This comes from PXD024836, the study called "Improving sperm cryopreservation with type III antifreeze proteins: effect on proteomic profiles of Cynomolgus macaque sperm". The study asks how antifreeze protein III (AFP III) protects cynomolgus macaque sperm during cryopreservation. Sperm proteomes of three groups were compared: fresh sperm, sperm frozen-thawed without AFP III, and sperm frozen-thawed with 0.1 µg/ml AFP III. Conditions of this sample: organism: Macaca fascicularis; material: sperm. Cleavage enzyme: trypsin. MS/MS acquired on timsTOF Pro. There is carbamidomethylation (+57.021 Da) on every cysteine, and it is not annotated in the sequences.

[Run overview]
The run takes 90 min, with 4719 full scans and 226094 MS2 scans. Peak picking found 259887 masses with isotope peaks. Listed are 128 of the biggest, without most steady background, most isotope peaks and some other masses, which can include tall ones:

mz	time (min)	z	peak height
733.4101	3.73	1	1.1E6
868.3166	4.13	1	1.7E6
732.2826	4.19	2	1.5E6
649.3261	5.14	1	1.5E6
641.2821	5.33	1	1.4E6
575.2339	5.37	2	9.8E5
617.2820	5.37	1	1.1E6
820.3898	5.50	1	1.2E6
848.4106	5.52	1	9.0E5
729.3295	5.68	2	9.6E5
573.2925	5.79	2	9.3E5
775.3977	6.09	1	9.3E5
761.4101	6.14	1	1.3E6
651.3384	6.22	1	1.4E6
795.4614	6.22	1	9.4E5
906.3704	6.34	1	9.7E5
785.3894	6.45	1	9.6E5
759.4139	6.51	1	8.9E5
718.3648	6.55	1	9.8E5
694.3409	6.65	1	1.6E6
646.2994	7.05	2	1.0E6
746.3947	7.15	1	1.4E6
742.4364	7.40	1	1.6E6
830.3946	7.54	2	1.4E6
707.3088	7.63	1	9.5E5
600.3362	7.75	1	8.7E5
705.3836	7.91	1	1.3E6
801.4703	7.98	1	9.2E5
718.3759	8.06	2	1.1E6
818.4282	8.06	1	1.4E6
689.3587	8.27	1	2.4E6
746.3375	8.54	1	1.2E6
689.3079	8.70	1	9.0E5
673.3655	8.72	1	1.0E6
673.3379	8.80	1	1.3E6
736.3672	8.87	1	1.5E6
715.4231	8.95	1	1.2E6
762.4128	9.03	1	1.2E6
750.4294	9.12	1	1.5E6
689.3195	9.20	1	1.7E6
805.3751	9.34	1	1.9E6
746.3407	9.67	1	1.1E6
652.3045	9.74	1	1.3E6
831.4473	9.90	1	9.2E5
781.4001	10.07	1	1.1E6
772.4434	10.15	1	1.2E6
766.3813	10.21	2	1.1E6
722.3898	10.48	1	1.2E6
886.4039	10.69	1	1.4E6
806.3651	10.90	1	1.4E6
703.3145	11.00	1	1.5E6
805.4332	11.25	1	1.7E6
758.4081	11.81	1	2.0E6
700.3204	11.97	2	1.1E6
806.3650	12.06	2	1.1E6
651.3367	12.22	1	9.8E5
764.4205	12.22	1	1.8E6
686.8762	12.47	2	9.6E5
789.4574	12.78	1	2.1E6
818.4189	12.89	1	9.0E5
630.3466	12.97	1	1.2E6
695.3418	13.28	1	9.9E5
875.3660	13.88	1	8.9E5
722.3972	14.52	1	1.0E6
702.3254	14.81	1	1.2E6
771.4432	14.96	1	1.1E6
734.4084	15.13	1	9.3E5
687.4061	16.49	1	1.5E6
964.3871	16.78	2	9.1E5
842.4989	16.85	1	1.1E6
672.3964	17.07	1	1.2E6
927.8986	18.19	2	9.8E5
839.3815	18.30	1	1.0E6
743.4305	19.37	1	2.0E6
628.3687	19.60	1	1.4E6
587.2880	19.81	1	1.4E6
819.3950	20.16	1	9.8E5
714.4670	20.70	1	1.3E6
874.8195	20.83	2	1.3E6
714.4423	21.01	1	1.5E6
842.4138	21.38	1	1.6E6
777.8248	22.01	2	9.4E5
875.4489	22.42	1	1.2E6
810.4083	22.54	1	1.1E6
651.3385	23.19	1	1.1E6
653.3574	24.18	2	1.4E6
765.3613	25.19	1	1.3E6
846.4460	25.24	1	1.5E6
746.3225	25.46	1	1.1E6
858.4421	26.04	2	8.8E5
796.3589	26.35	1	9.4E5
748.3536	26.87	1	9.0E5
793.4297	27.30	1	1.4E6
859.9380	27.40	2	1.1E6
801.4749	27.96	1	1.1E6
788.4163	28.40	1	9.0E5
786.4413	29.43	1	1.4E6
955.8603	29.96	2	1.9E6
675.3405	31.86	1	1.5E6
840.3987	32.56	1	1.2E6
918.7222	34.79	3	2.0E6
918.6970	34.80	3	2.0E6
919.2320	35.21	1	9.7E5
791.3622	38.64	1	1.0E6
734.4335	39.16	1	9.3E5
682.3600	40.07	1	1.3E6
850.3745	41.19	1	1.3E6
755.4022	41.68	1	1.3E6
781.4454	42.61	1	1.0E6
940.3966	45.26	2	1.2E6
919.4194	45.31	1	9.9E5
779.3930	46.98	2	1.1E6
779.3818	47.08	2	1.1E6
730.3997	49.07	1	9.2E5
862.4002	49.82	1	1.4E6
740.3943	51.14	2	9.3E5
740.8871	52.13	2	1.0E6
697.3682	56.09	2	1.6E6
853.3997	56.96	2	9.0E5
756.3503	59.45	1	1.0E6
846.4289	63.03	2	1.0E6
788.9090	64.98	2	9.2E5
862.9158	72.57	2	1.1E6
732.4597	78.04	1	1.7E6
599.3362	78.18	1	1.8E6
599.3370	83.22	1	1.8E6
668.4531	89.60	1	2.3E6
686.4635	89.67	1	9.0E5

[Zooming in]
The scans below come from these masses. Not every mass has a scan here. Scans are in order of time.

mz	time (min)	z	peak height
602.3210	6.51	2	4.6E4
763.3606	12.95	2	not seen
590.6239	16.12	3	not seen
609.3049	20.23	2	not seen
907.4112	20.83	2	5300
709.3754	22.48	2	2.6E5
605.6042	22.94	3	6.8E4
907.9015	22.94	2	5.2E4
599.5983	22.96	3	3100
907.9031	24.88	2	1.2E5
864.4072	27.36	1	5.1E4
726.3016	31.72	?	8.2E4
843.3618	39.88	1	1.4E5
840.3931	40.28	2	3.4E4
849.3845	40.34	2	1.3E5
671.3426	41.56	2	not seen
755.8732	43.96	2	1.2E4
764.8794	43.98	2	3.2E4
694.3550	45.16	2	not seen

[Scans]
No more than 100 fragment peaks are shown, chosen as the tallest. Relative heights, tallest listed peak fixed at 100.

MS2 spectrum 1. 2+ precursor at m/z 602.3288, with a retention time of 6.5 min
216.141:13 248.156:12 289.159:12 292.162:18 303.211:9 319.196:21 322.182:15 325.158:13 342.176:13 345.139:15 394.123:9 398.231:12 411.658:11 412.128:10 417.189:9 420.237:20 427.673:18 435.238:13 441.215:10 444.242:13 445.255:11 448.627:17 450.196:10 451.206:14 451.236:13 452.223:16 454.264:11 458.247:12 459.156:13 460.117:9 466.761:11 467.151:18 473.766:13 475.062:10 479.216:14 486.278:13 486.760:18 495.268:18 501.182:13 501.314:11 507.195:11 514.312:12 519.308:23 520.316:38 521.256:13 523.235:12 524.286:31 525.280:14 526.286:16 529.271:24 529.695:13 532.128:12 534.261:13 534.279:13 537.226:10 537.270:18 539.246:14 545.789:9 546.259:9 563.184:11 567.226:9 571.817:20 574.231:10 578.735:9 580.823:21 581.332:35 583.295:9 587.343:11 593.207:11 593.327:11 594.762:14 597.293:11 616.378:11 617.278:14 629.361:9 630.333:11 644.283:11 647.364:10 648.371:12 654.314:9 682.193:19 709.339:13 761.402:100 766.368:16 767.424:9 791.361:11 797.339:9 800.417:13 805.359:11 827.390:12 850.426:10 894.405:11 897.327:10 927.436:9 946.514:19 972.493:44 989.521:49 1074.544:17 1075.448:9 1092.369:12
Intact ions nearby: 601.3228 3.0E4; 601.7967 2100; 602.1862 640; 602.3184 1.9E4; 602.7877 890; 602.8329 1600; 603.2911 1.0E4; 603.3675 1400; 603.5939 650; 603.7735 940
Call: ITGK(carb)NQVTATK
Estimated confidence: 90%
Peak annotations: y2 = 248.156; y3 = 319.196; y4 = 420.237; y8-NH3 2+ = 458.247; y8 2+ = 466.761; y9-NH3 2+ = 486.760; y9 2+ = 495.268; y5 = 519.308; b10 2+ = 529.271; y10-NH3 2+ = 537.270; y10 2+ = 545.789; p-H2O 2+ = 593.327; y6-H2O = 629.361; y6-NH3 = 630.333; y6 = 647.364; y7 = 761.402; y9-NH3 = 972.493; y9 = 989.521

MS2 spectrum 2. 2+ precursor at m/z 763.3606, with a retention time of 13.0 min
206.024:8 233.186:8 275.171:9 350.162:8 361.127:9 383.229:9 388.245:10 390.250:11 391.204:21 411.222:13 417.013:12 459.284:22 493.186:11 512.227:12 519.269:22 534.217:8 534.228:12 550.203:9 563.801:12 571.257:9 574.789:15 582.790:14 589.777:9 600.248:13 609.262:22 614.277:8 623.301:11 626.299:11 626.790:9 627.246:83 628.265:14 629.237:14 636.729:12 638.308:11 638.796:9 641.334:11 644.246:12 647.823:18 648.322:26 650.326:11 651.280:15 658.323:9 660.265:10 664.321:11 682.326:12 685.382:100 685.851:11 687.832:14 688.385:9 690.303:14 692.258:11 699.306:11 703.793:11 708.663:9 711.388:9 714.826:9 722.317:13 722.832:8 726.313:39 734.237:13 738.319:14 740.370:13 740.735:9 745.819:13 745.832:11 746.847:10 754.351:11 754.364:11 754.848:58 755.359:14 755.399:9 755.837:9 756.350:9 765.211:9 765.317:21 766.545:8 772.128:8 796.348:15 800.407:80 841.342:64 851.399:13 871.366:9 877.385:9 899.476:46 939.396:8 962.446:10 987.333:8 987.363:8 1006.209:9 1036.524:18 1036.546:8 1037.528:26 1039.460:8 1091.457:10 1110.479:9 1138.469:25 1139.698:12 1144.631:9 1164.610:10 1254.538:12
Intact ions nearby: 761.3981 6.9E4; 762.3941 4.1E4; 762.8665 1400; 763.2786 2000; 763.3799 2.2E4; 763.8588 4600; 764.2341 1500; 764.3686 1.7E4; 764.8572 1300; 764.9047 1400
Call: TMEQHVDPEALQK
Estimated confidence: 99%
Peak annotations: y2 = 275.171; y3 = 388.245; internal PEAL = 411.222; y4 = 459.284; b9 2+ = 534.228; y10 2+ = 582.790; b11 2+ = 626.299; b5 = 627.246; y11-H2O 2+ = 638.308; y11-NH3 2+ = 638.796; y6 = 685.382; b12 2+ = 690.303; b6 = 726.313; p-H2O 2+ = 754.364; p-NH3 2+ = 754.848; y7 = 800.407; b7 = 841.342; y8 = 899.476; y9 = 1036.546; a10 = 1110.479; b10 = 1138.469; y10 = 1164.610

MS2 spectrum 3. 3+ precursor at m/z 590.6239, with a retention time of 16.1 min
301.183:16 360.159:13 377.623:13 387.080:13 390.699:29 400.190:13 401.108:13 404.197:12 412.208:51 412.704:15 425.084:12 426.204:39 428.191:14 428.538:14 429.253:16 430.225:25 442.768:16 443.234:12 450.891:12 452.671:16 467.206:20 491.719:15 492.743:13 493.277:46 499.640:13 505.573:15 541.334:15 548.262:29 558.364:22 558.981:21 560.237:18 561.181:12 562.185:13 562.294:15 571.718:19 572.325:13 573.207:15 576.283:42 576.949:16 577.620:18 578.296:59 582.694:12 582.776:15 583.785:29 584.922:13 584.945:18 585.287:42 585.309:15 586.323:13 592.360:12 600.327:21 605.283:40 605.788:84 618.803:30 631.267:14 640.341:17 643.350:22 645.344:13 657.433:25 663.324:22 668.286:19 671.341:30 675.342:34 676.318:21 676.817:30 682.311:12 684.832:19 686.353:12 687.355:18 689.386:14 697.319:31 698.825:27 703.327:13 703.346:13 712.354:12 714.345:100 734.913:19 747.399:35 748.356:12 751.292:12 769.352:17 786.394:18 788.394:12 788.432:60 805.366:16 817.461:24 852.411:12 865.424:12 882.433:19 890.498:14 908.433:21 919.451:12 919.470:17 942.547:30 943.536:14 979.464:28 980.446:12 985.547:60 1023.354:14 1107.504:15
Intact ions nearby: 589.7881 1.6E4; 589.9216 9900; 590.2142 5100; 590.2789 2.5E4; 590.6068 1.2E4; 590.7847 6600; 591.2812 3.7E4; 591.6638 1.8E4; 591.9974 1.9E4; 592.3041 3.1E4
Call: RK(carb)EQEHMINWVEK
Estimated confidence: 85%
Peak annotations: b6 2+ = 426.204; a3 = 429.253; b7 2+ = 491.719; b8 2+ = 548.262; p-NH3 3+ = 584.945; b4 = 585.309; b9 2+ = 605.283; y5 = 675.342; a5 = 686.353; b5-NH3 = 697.319; b5 = 714.345; y6 = 788.432; y7 = 919.470

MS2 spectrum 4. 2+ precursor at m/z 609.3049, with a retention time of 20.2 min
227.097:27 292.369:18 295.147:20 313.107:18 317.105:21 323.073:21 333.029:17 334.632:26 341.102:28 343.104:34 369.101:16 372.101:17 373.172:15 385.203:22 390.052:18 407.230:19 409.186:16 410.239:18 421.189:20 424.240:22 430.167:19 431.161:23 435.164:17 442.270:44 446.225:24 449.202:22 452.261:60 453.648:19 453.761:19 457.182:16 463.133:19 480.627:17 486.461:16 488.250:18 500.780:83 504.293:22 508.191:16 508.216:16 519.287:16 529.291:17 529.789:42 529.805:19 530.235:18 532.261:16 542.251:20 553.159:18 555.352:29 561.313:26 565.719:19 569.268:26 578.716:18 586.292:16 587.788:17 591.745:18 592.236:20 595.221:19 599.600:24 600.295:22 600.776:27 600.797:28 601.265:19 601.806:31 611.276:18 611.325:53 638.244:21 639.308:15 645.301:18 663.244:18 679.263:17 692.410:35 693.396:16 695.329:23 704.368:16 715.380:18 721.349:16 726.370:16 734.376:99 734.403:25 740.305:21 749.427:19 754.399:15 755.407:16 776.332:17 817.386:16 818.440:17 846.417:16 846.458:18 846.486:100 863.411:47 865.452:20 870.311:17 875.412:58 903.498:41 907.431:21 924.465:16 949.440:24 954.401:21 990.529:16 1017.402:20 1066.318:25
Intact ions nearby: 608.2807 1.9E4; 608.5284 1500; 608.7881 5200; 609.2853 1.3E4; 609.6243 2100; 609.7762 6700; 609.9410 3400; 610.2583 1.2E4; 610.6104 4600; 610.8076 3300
Call: CGPGPGHLVPAR
Estimated confidence: 99%
Peak annotations: y4 = 442.270; y9 2+ = 452.261; y10 2+ = 500.780; b6-H2O = 508.191; y11 2+ = 529.291; y5 = 555.352; p-H2O 2+ = 600.295; p-NH3 2+ = 600.797; y6 = 692.410; y7 = 749.427; b8 = 776.332; y8 = 846.486; b9 = 875.412; y9 = 903.498

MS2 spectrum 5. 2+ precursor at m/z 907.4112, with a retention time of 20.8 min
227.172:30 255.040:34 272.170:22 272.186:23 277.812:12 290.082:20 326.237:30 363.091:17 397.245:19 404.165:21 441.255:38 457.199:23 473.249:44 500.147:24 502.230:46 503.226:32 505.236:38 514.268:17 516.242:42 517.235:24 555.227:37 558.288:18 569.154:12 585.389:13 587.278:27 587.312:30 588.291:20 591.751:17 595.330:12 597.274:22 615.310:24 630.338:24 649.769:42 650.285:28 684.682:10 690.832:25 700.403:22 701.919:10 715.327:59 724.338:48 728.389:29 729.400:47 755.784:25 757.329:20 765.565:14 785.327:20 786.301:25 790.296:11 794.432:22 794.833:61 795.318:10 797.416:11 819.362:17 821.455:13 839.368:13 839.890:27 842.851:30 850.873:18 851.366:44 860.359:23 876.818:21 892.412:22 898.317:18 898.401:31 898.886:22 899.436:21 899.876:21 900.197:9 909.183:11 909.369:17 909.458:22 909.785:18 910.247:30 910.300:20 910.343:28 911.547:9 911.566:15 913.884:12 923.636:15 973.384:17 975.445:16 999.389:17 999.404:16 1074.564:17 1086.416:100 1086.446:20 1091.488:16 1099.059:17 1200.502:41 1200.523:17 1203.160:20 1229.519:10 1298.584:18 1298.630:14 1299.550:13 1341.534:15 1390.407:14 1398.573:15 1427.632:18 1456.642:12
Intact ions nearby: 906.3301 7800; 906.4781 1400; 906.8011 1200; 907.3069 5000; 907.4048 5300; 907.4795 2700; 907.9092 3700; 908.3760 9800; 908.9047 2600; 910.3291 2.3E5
Call: ILCEVLSCDHNGGSPR
Estimated confidence: 99%
Peak annotations: b2 = 227.172; y2 = 272.170; y5 = 473.249; b4 = 516.242; y6 = 587.278; y11-NH3 2+ = 591.751; b5 = 615.310; a6 = 700.403; y7 = 724.338; b6 = 728.389; y14-H2O 2+ = 785.327; b7-H2O = 797.416; y8 = 839.368; y15 2+ = 850.873; p-H2O 2+ = 898.401; p-NH3 2+ = 898.886; b8 = 975.445; y9 = 999.404; y10 = 1086.446; y12 = 1298.584; y13 = 1427.632

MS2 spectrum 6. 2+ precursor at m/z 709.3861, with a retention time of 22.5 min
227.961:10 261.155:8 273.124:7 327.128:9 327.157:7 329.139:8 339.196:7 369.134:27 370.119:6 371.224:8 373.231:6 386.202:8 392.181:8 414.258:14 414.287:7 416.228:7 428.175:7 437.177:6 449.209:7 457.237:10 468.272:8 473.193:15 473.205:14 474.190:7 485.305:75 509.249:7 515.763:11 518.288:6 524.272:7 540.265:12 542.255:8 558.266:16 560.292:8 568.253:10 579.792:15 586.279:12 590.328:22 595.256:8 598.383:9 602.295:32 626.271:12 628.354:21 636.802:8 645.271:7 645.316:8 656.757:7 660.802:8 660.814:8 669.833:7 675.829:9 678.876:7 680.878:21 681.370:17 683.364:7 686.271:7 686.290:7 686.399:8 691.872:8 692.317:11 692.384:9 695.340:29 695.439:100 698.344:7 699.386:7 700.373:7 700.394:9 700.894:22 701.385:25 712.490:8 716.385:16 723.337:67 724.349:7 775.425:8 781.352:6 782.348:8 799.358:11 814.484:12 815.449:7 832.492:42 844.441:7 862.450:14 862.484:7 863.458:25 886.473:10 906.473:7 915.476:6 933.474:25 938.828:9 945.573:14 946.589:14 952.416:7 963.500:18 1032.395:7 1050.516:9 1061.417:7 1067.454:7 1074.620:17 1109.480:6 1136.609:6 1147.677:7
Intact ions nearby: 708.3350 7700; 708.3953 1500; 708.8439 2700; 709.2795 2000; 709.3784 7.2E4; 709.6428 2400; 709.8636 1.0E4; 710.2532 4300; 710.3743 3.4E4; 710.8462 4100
Call: GSQAELHPLPQLK
Estimated confidence: 99%
Peak annotations: b3 = 273.124; b4-NH3 = 327.128; y3-NH3 = 371.224; y4-NH3 = 468.272; b5 = 473.205; y4 = 485.305; b10 2+ = 515.763; b11 2+ = 579.792; b6 = 586.279; y5 = 598.383; y11-H2O 2+ = 628.354; y12 2+ = 680.878; a7 = 695.340; y6 = 695.439; p-H2O 2+ = 700.394; b7 = 723.337; y7 = 832.492; b9-H2O = 915.476; b9 = 933.474; y8 = 945.573; y9 = 1074.620

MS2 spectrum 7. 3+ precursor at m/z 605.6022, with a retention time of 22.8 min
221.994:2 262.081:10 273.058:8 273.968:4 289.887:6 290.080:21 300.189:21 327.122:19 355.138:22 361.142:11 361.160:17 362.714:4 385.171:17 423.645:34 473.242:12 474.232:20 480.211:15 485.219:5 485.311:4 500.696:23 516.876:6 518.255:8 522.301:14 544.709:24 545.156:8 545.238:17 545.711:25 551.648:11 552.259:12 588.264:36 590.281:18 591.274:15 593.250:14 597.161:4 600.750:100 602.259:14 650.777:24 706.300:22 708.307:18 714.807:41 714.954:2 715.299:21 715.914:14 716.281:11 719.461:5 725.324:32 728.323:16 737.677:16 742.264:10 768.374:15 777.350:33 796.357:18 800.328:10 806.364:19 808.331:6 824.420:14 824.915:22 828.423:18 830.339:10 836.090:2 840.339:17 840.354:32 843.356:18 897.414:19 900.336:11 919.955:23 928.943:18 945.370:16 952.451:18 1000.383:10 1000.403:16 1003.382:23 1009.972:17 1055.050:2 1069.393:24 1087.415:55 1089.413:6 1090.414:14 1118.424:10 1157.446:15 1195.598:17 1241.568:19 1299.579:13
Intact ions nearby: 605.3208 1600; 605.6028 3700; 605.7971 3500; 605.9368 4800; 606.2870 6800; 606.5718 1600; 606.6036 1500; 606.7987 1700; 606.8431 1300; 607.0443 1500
Relative to scan 5, the neutral mass is about 0.98 Da heavier. The peaks in common include scan 5's y5. Moved by the same mass: that scan's y6 to 588.264, y7 to 725.324, y8 to 840.354, y9 to 1000.383, y10 to 1087.415.
Call: ILCEVLSCDHN(deam)GGSPR
Estimated confidence: 90%
Peak annotations: internal VLS = 300.189; y5 = 473.242; y9 2+ = 500.696; y6 = 588.264; y11 2+ = 600.750; y13-NH3 2+ = 706.300; y7-NH3 = 708.307; y13 2+ = 714.807; y7 = 725.324; y8 = 840.354; y9 = 1000.383; y10-H2O = 1069.393; y10 = 1087.415; y12 = 1299.579

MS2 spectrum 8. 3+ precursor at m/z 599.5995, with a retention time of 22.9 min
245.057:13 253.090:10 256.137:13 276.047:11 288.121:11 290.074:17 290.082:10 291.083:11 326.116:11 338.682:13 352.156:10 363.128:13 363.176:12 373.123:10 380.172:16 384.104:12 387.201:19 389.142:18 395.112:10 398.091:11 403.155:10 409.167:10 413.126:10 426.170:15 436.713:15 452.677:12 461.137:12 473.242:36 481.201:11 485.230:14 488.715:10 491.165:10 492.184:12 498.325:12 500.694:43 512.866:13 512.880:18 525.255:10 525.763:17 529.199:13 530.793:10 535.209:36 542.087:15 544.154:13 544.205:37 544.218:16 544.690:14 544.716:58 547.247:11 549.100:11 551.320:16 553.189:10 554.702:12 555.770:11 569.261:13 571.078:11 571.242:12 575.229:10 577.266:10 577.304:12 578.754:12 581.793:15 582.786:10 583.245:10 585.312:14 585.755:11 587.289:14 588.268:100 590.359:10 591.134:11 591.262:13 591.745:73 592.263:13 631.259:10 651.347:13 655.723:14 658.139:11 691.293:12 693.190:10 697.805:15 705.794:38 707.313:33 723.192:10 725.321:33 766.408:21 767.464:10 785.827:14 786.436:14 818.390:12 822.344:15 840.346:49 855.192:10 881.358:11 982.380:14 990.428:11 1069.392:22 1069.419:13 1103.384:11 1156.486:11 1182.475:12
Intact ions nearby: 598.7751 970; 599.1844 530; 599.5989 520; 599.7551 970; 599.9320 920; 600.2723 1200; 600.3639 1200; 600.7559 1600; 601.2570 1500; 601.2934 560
Compared with scan 5, this peptide measures about 17.03 Da lighter. Recurring here: that scan's y5. Moved by the same mass: that scan's y7 to 707.313, y8 to 822.344, y9 to 982.380, y10 to 1069.419.
Call: ILCEVLSCDHN(-nh3)GGSPR
Estimated confidence: 50%
Peak annotations: b3 = 387.201; y8-NH3 2+ = 403.155; y5 = 473.242; y10 2+ = 535.209; y11-NH3 2+ = 583.245; y11 2+ = 591.745; b12 2+ = 691.293; y13 2+ = 705.794; y7 = 707.313; y14 2+ = 785.827; y8 = 822.344; y9 = 982.380; y10 = 1069.419; y11 = 1182.475

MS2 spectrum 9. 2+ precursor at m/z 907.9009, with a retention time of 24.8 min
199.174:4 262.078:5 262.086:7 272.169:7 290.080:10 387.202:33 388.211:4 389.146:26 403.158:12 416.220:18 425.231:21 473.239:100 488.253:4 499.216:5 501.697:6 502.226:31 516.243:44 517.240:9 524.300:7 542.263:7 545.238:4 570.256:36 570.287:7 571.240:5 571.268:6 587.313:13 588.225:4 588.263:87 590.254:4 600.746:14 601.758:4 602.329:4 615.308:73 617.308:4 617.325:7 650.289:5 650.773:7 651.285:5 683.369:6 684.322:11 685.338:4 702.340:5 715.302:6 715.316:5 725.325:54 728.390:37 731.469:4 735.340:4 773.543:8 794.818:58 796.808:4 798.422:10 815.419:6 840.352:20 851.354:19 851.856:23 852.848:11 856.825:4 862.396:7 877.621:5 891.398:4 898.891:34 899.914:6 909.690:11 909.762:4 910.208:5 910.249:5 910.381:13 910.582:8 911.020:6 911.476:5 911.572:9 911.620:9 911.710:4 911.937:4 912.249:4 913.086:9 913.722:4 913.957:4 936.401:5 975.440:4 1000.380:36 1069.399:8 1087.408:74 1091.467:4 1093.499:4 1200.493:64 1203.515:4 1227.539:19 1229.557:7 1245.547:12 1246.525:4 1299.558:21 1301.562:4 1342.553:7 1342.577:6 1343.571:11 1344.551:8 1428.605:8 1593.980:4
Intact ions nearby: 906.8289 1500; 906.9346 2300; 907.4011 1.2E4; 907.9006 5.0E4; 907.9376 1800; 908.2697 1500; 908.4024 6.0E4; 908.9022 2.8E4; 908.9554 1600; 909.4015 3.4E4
Same neutral mass as scan 7, at another charge, but 2 min later. Recurring here: that scan's y5, y6, y7, y8, y9, y10, y11 2+ and y12.
Call: ILCEVLSCDHN(deam)GGSPR
Estimated confidence: 99%
Peak annotations: y2 = 272.169; b3 = 387.202; internal CEV = 389.146; internal LCE = 403.158; y4 = 416.220; y5 = 473.239; internal LCEV = 502.226; b4 = 516.243; y6-H2O = 570.256; y6-NH3 = 571.240; a5 = 587.313; y6 = 588.263; y11 2+ = 600.746; b5 = 615.308; y12 2+ = 650.289; y7 = 725.325; b6 = 728.390; y14 2+ = 794.818; b7 = 815.419; y8 = 840.352; y15 2+ = 851.354; y15 2+ 13C = 851.856; p-H2O 2+ = 898.891; b8 = 975.440; y9 = 1000.380; y10-H2O = 1069.399; y10 = 1087.408; y11 = 1200.493; b10 = 1227.539; y12 = 1299.558; b11 = 1342.577; y13 = 1428.605

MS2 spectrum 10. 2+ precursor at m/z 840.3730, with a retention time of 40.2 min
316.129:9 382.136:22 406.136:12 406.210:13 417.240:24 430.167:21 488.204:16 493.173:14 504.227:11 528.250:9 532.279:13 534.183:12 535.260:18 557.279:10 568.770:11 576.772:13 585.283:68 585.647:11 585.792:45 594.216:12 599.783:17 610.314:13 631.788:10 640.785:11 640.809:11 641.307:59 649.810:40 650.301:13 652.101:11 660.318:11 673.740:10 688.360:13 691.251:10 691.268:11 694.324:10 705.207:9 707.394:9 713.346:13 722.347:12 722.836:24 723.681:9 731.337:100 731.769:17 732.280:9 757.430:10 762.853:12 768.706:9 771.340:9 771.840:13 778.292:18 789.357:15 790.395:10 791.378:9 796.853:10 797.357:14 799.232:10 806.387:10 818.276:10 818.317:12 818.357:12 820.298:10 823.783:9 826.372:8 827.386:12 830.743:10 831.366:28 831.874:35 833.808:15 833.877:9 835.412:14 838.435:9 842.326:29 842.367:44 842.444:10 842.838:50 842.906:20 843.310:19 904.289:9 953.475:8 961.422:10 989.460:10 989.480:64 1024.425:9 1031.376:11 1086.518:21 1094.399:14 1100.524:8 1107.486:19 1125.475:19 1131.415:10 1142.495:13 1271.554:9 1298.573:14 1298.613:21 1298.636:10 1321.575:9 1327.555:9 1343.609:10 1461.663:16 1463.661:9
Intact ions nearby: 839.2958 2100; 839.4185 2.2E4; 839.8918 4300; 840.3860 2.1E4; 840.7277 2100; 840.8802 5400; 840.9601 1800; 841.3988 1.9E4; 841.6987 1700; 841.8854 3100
Call: SMYE(-h2o)TPSLEQDLER
Estimated confidence: 45%
Competing matches: SMYET(-h2o)PSLEQDLER, 45%
These differ only in where the modification sits.
Peak annotations for the leading candidate: b3 = 382.136; internal MYE(-h2o) = 406.136; y3 = 417.240; b4 = 493.173; y4 = 532.279; y9-NH3 2+ = 535.260; y10-H2O 2+ = 585.283; y10-NH3 2+ = 585.792; b5 = 594.216; y11-H2O 2+ = 640.809; y11-NH3 2+ = 641.307; y11 2+ = 649.810; y5 = 660.318; b6 = 691.268; y12-H2O 2+ = 722.347; y12-NH3 2+ = 722.836; y12 2+ = 731.337; y6-H2O = 771.340; b7 = 778.292; y6 = 789.357; y13 2+ = 796.853; y13 2+ 13C = 797.357; p-H2O 2+ = 831.366; p-NH3 2+ = 831.874; y8 = 989.480; y9 = 1086.518; y11 = 1298.613; y12 = 1461.663

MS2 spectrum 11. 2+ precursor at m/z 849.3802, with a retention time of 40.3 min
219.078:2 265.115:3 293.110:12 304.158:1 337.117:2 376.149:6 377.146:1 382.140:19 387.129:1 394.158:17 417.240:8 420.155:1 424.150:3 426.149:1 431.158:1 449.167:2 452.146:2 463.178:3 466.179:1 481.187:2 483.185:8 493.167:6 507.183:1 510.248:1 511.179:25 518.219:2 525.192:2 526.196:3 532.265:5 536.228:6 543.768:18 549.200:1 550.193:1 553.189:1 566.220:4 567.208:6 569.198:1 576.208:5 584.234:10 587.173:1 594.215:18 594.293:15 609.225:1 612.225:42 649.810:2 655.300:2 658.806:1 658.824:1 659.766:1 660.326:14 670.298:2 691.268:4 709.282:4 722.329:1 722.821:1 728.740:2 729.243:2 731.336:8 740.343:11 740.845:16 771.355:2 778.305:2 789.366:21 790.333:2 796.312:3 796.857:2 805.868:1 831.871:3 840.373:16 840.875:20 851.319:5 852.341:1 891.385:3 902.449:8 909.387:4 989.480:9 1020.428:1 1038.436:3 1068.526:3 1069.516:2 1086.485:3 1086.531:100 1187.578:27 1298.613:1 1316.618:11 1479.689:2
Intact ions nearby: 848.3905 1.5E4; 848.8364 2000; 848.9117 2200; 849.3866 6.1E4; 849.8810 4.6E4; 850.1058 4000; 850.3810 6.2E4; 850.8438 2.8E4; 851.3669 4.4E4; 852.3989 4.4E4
Call: SMYETPSLEQDLER
Estimated confidence: 99%
Peak annotations: b2 = 219.078; internal YE-CO = 265.115; internal YE = 293.110; y2 = 304.158; internal YET-H2O = 376.149; b3 = 382.140; internal YET = 394.158; y3 = 417.240; internal MYE = 424.150; a4 = 483.185; b4-H2O = 493.167; b4 = 511.179; internal MYET = 525.192; y4 = 532.265; y9 2+ = 543.768; a5 = 584.234; b5-H2O = 594.215; y10 2+ = 594.293; b5 = 612.225; y11-H2O 2+ = 649.810; y11 2+ = 658.806; y5 = 660.326; internal PSLEQD = 670.298; b6-H2O = 691.268; b6 = 709.282; y12-H2O 2+ = 731.336; y12 2+ = 740.343; y12 2+ 13C = 740.845; y6-H2O = 771.355; b7-H2O = 778.305; y6 = 789.366; b7 = 796.312; y13-H2O 2+ = 796.857; y13 2+ = 805.868; p-H2O 2+ = 840.373; p-NH3 2+ = 840.875; b8-H2O = 891.385; y7 = 902.449; b8 = 909.387; y8 = 989.480; b9-H2O = 1020.428; b9 = 1038.436; y9-H2O = 1068.526; y9-NH3 = 1069.516; y9 = 1086.531; y10 = 1187.578; y11-H2O = 1298.613; y11 = 1316.618; y12 = 1479.689

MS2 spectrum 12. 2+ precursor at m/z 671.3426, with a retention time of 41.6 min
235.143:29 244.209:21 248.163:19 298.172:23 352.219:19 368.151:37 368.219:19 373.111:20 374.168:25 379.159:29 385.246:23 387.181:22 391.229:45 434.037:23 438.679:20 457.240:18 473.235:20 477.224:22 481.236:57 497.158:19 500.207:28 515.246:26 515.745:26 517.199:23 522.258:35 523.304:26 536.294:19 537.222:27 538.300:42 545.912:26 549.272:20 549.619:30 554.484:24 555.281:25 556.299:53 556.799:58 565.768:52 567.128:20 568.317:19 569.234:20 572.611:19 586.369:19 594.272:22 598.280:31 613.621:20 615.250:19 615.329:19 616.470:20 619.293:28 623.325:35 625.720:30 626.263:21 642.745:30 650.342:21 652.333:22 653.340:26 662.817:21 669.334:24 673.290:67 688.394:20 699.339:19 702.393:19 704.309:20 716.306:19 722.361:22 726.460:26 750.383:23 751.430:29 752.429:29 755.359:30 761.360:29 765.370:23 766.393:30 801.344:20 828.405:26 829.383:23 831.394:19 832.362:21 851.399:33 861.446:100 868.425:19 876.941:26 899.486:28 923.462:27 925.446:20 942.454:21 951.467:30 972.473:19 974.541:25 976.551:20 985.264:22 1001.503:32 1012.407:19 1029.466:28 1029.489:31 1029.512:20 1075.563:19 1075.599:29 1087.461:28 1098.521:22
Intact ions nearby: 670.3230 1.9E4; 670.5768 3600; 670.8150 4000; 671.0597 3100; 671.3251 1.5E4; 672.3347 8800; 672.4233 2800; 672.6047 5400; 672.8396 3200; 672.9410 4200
Call: TEHLGLNWFPK
Estimated confidence: 90%
Peak annotations: b3 = 368.151; y3 = 391.229; b4 = 481.236; y9 2+ = 556.299; y9 2+ 13C = 556.799; b7 = 765.370; y7 = 861.446; a8 = 923.462; b8 = 951.467; y8 = 974.541; b9 = 1098.521

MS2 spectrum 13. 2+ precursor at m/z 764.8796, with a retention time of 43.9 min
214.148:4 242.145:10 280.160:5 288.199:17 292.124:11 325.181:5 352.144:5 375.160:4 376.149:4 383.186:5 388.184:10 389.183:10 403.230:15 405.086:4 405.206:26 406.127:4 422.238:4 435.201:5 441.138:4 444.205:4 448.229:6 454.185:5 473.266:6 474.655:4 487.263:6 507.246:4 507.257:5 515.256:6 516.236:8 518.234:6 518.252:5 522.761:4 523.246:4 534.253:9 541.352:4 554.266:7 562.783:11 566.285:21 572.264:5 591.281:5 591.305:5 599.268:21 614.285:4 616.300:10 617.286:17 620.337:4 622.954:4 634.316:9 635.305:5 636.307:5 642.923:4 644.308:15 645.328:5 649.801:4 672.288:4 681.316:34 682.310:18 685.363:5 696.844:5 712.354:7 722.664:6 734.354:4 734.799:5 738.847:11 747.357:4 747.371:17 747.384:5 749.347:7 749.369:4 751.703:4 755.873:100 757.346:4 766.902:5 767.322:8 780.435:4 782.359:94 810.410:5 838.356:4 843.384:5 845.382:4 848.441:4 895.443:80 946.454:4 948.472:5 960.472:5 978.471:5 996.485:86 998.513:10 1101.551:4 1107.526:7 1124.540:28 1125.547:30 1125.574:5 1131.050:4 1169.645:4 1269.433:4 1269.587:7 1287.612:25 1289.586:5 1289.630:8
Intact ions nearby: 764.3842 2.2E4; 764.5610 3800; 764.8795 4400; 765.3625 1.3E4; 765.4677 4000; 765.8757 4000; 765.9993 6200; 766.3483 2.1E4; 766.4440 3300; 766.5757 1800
Call: QLYQTLTDYDIR
Estimated confidence: 99%
Peak annotations: b2 = 242.145; y2 = 288.199; internal YQ = 292.124; b3-NH3 = 388.184; y3 = 403.230; b3 = 405.206; y7 2+ = 448.229; b4-H2O = 515.256; b4-NH3 = 516.236; y9-NH3 2+ = 554.266; y9 2+ = 562.783; y4 = 566.285; b5-H2O = 616.300; b5-NH3 = 617.286; b5 = 634.316; y10-H2O 2+ = 635.305; y10 2+ = 644.308; y5 = 681.316; b6 = 747.384; p-H2O 2+ = 755.873; y6 = 782.359; b7 = 848.441; y7 = 895.443; b8-NH3 = 946.454; y8-H2O = 978.471; y8 = 996.485; y9-NH3 = 1107.526; y9 = 1124.540; y9 13C = 1125.547; y10-H2O = 1269.587; y10 = 1287.612

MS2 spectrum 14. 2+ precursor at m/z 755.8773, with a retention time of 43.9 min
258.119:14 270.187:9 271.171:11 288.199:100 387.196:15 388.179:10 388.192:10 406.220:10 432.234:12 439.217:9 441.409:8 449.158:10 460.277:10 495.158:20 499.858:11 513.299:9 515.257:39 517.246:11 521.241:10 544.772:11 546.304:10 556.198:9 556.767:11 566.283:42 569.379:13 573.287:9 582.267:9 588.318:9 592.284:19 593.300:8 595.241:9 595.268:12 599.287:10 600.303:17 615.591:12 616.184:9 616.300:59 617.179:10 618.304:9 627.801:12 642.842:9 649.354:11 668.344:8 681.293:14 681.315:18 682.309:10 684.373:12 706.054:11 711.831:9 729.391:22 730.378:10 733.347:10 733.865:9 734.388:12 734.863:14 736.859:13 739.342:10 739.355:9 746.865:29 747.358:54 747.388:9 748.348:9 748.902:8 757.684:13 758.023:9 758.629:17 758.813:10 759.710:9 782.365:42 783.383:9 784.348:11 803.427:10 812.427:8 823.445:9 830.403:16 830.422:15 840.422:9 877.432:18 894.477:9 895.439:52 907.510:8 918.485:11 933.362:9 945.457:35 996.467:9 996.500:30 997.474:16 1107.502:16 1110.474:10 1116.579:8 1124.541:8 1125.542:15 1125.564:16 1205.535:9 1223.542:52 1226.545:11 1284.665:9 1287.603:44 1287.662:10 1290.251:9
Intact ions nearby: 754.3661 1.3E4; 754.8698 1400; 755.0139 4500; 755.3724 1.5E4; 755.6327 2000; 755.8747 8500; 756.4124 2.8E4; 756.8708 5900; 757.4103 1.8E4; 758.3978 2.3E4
Call: no confident match

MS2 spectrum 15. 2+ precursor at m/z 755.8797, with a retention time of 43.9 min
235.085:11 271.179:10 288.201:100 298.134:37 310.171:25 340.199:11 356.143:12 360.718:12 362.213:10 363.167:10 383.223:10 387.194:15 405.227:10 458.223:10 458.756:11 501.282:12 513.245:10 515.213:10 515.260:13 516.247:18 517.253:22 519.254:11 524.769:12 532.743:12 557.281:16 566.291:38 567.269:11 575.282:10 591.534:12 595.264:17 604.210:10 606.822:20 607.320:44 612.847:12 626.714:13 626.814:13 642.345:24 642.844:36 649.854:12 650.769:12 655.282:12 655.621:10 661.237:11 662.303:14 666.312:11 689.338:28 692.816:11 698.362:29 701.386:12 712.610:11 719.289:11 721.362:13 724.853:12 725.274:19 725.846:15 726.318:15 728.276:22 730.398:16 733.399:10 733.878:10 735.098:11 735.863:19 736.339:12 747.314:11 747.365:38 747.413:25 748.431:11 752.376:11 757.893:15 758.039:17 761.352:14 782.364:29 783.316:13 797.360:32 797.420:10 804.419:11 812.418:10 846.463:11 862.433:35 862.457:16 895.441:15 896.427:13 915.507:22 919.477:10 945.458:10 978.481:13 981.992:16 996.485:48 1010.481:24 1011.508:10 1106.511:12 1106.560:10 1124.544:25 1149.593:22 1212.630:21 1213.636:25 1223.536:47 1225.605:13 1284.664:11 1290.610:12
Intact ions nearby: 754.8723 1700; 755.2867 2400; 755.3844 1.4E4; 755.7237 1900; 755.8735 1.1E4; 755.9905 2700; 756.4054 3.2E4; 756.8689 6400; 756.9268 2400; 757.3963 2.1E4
Call: not identified

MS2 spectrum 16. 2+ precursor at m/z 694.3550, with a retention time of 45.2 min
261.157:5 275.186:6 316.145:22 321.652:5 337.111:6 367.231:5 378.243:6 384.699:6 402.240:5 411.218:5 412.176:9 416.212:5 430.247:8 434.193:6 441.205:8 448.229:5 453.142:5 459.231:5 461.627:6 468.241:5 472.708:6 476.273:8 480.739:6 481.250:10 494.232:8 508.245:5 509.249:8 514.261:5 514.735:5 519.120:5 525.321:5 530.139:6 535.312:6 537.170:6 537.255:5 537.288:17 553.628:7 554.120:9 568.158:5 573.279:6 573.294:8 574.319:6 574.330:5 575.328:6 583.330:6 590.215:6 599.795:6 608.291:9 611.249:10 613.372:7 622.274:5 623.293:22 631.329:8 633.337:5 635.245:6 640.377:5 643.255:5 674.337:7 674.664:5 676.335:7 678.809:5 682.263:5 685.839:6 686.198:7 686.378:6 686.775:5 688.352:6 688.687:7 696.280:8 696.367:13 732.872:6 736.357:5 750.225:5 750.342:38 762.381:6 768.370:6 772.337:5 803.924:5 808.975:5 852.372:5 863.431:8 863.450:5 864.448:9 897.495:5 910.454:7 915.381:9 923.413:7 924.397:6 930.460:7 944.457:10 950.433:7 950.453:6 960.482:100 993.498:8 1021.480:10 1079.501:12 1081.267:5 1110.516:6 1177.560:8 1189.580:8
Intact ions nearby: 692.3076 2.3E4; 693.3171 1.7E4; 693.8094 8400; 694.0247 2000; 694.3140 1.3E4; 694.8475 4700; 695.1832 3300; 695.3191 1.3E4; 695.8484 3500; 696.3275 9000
Call: PLVGAVDQGTSSTR
Estimated confidence: 55%
Peak annotations: b4 = 367.231; y6 = 608.291; p-NH3 2+ = 685.839; y7 = 736.357; y9 = 950.453; y10 = 1021.480; y12 = 1177.560

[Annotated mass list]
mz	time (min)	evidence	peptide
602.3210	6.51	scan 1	ITGK(carb)NQVTATK
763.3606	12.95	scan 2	TMEQHVDPEALQK
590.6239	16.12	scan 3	RK(carb)EQEHMINWVEK
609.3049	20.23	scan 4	CGPGPGHLVPAR
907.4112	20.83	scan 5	ILCEVLSCDHNGGSPR
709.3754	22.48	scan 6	GSQAELHPLPQLK
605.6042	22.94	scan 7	ILCEVLSCDHN(deam)GGSPR
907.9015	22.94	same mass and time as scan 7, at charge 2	ILCEVLSCDHN(deam)GGSPR
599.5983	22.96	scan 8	ILCEVLSCDHN(-nh3)GGSPR (uncertain)
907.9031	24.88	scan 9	ILCEVLSCDHN(deam)GGSPR
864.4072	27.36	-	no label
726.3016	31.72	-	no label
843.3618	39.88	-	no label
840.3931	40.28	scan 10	SMYE(-h2o)TPSLEQDLER (site uncertain)
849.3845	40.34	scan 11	SMYETPSLEQDLER
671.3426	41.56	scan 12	TEHLGLNWFPK
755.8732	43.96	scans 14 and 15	no label
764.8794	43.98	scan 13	QLYQTLTDYDIR
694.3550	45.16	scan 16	PLVGAVDQGTSSTR (uncertain)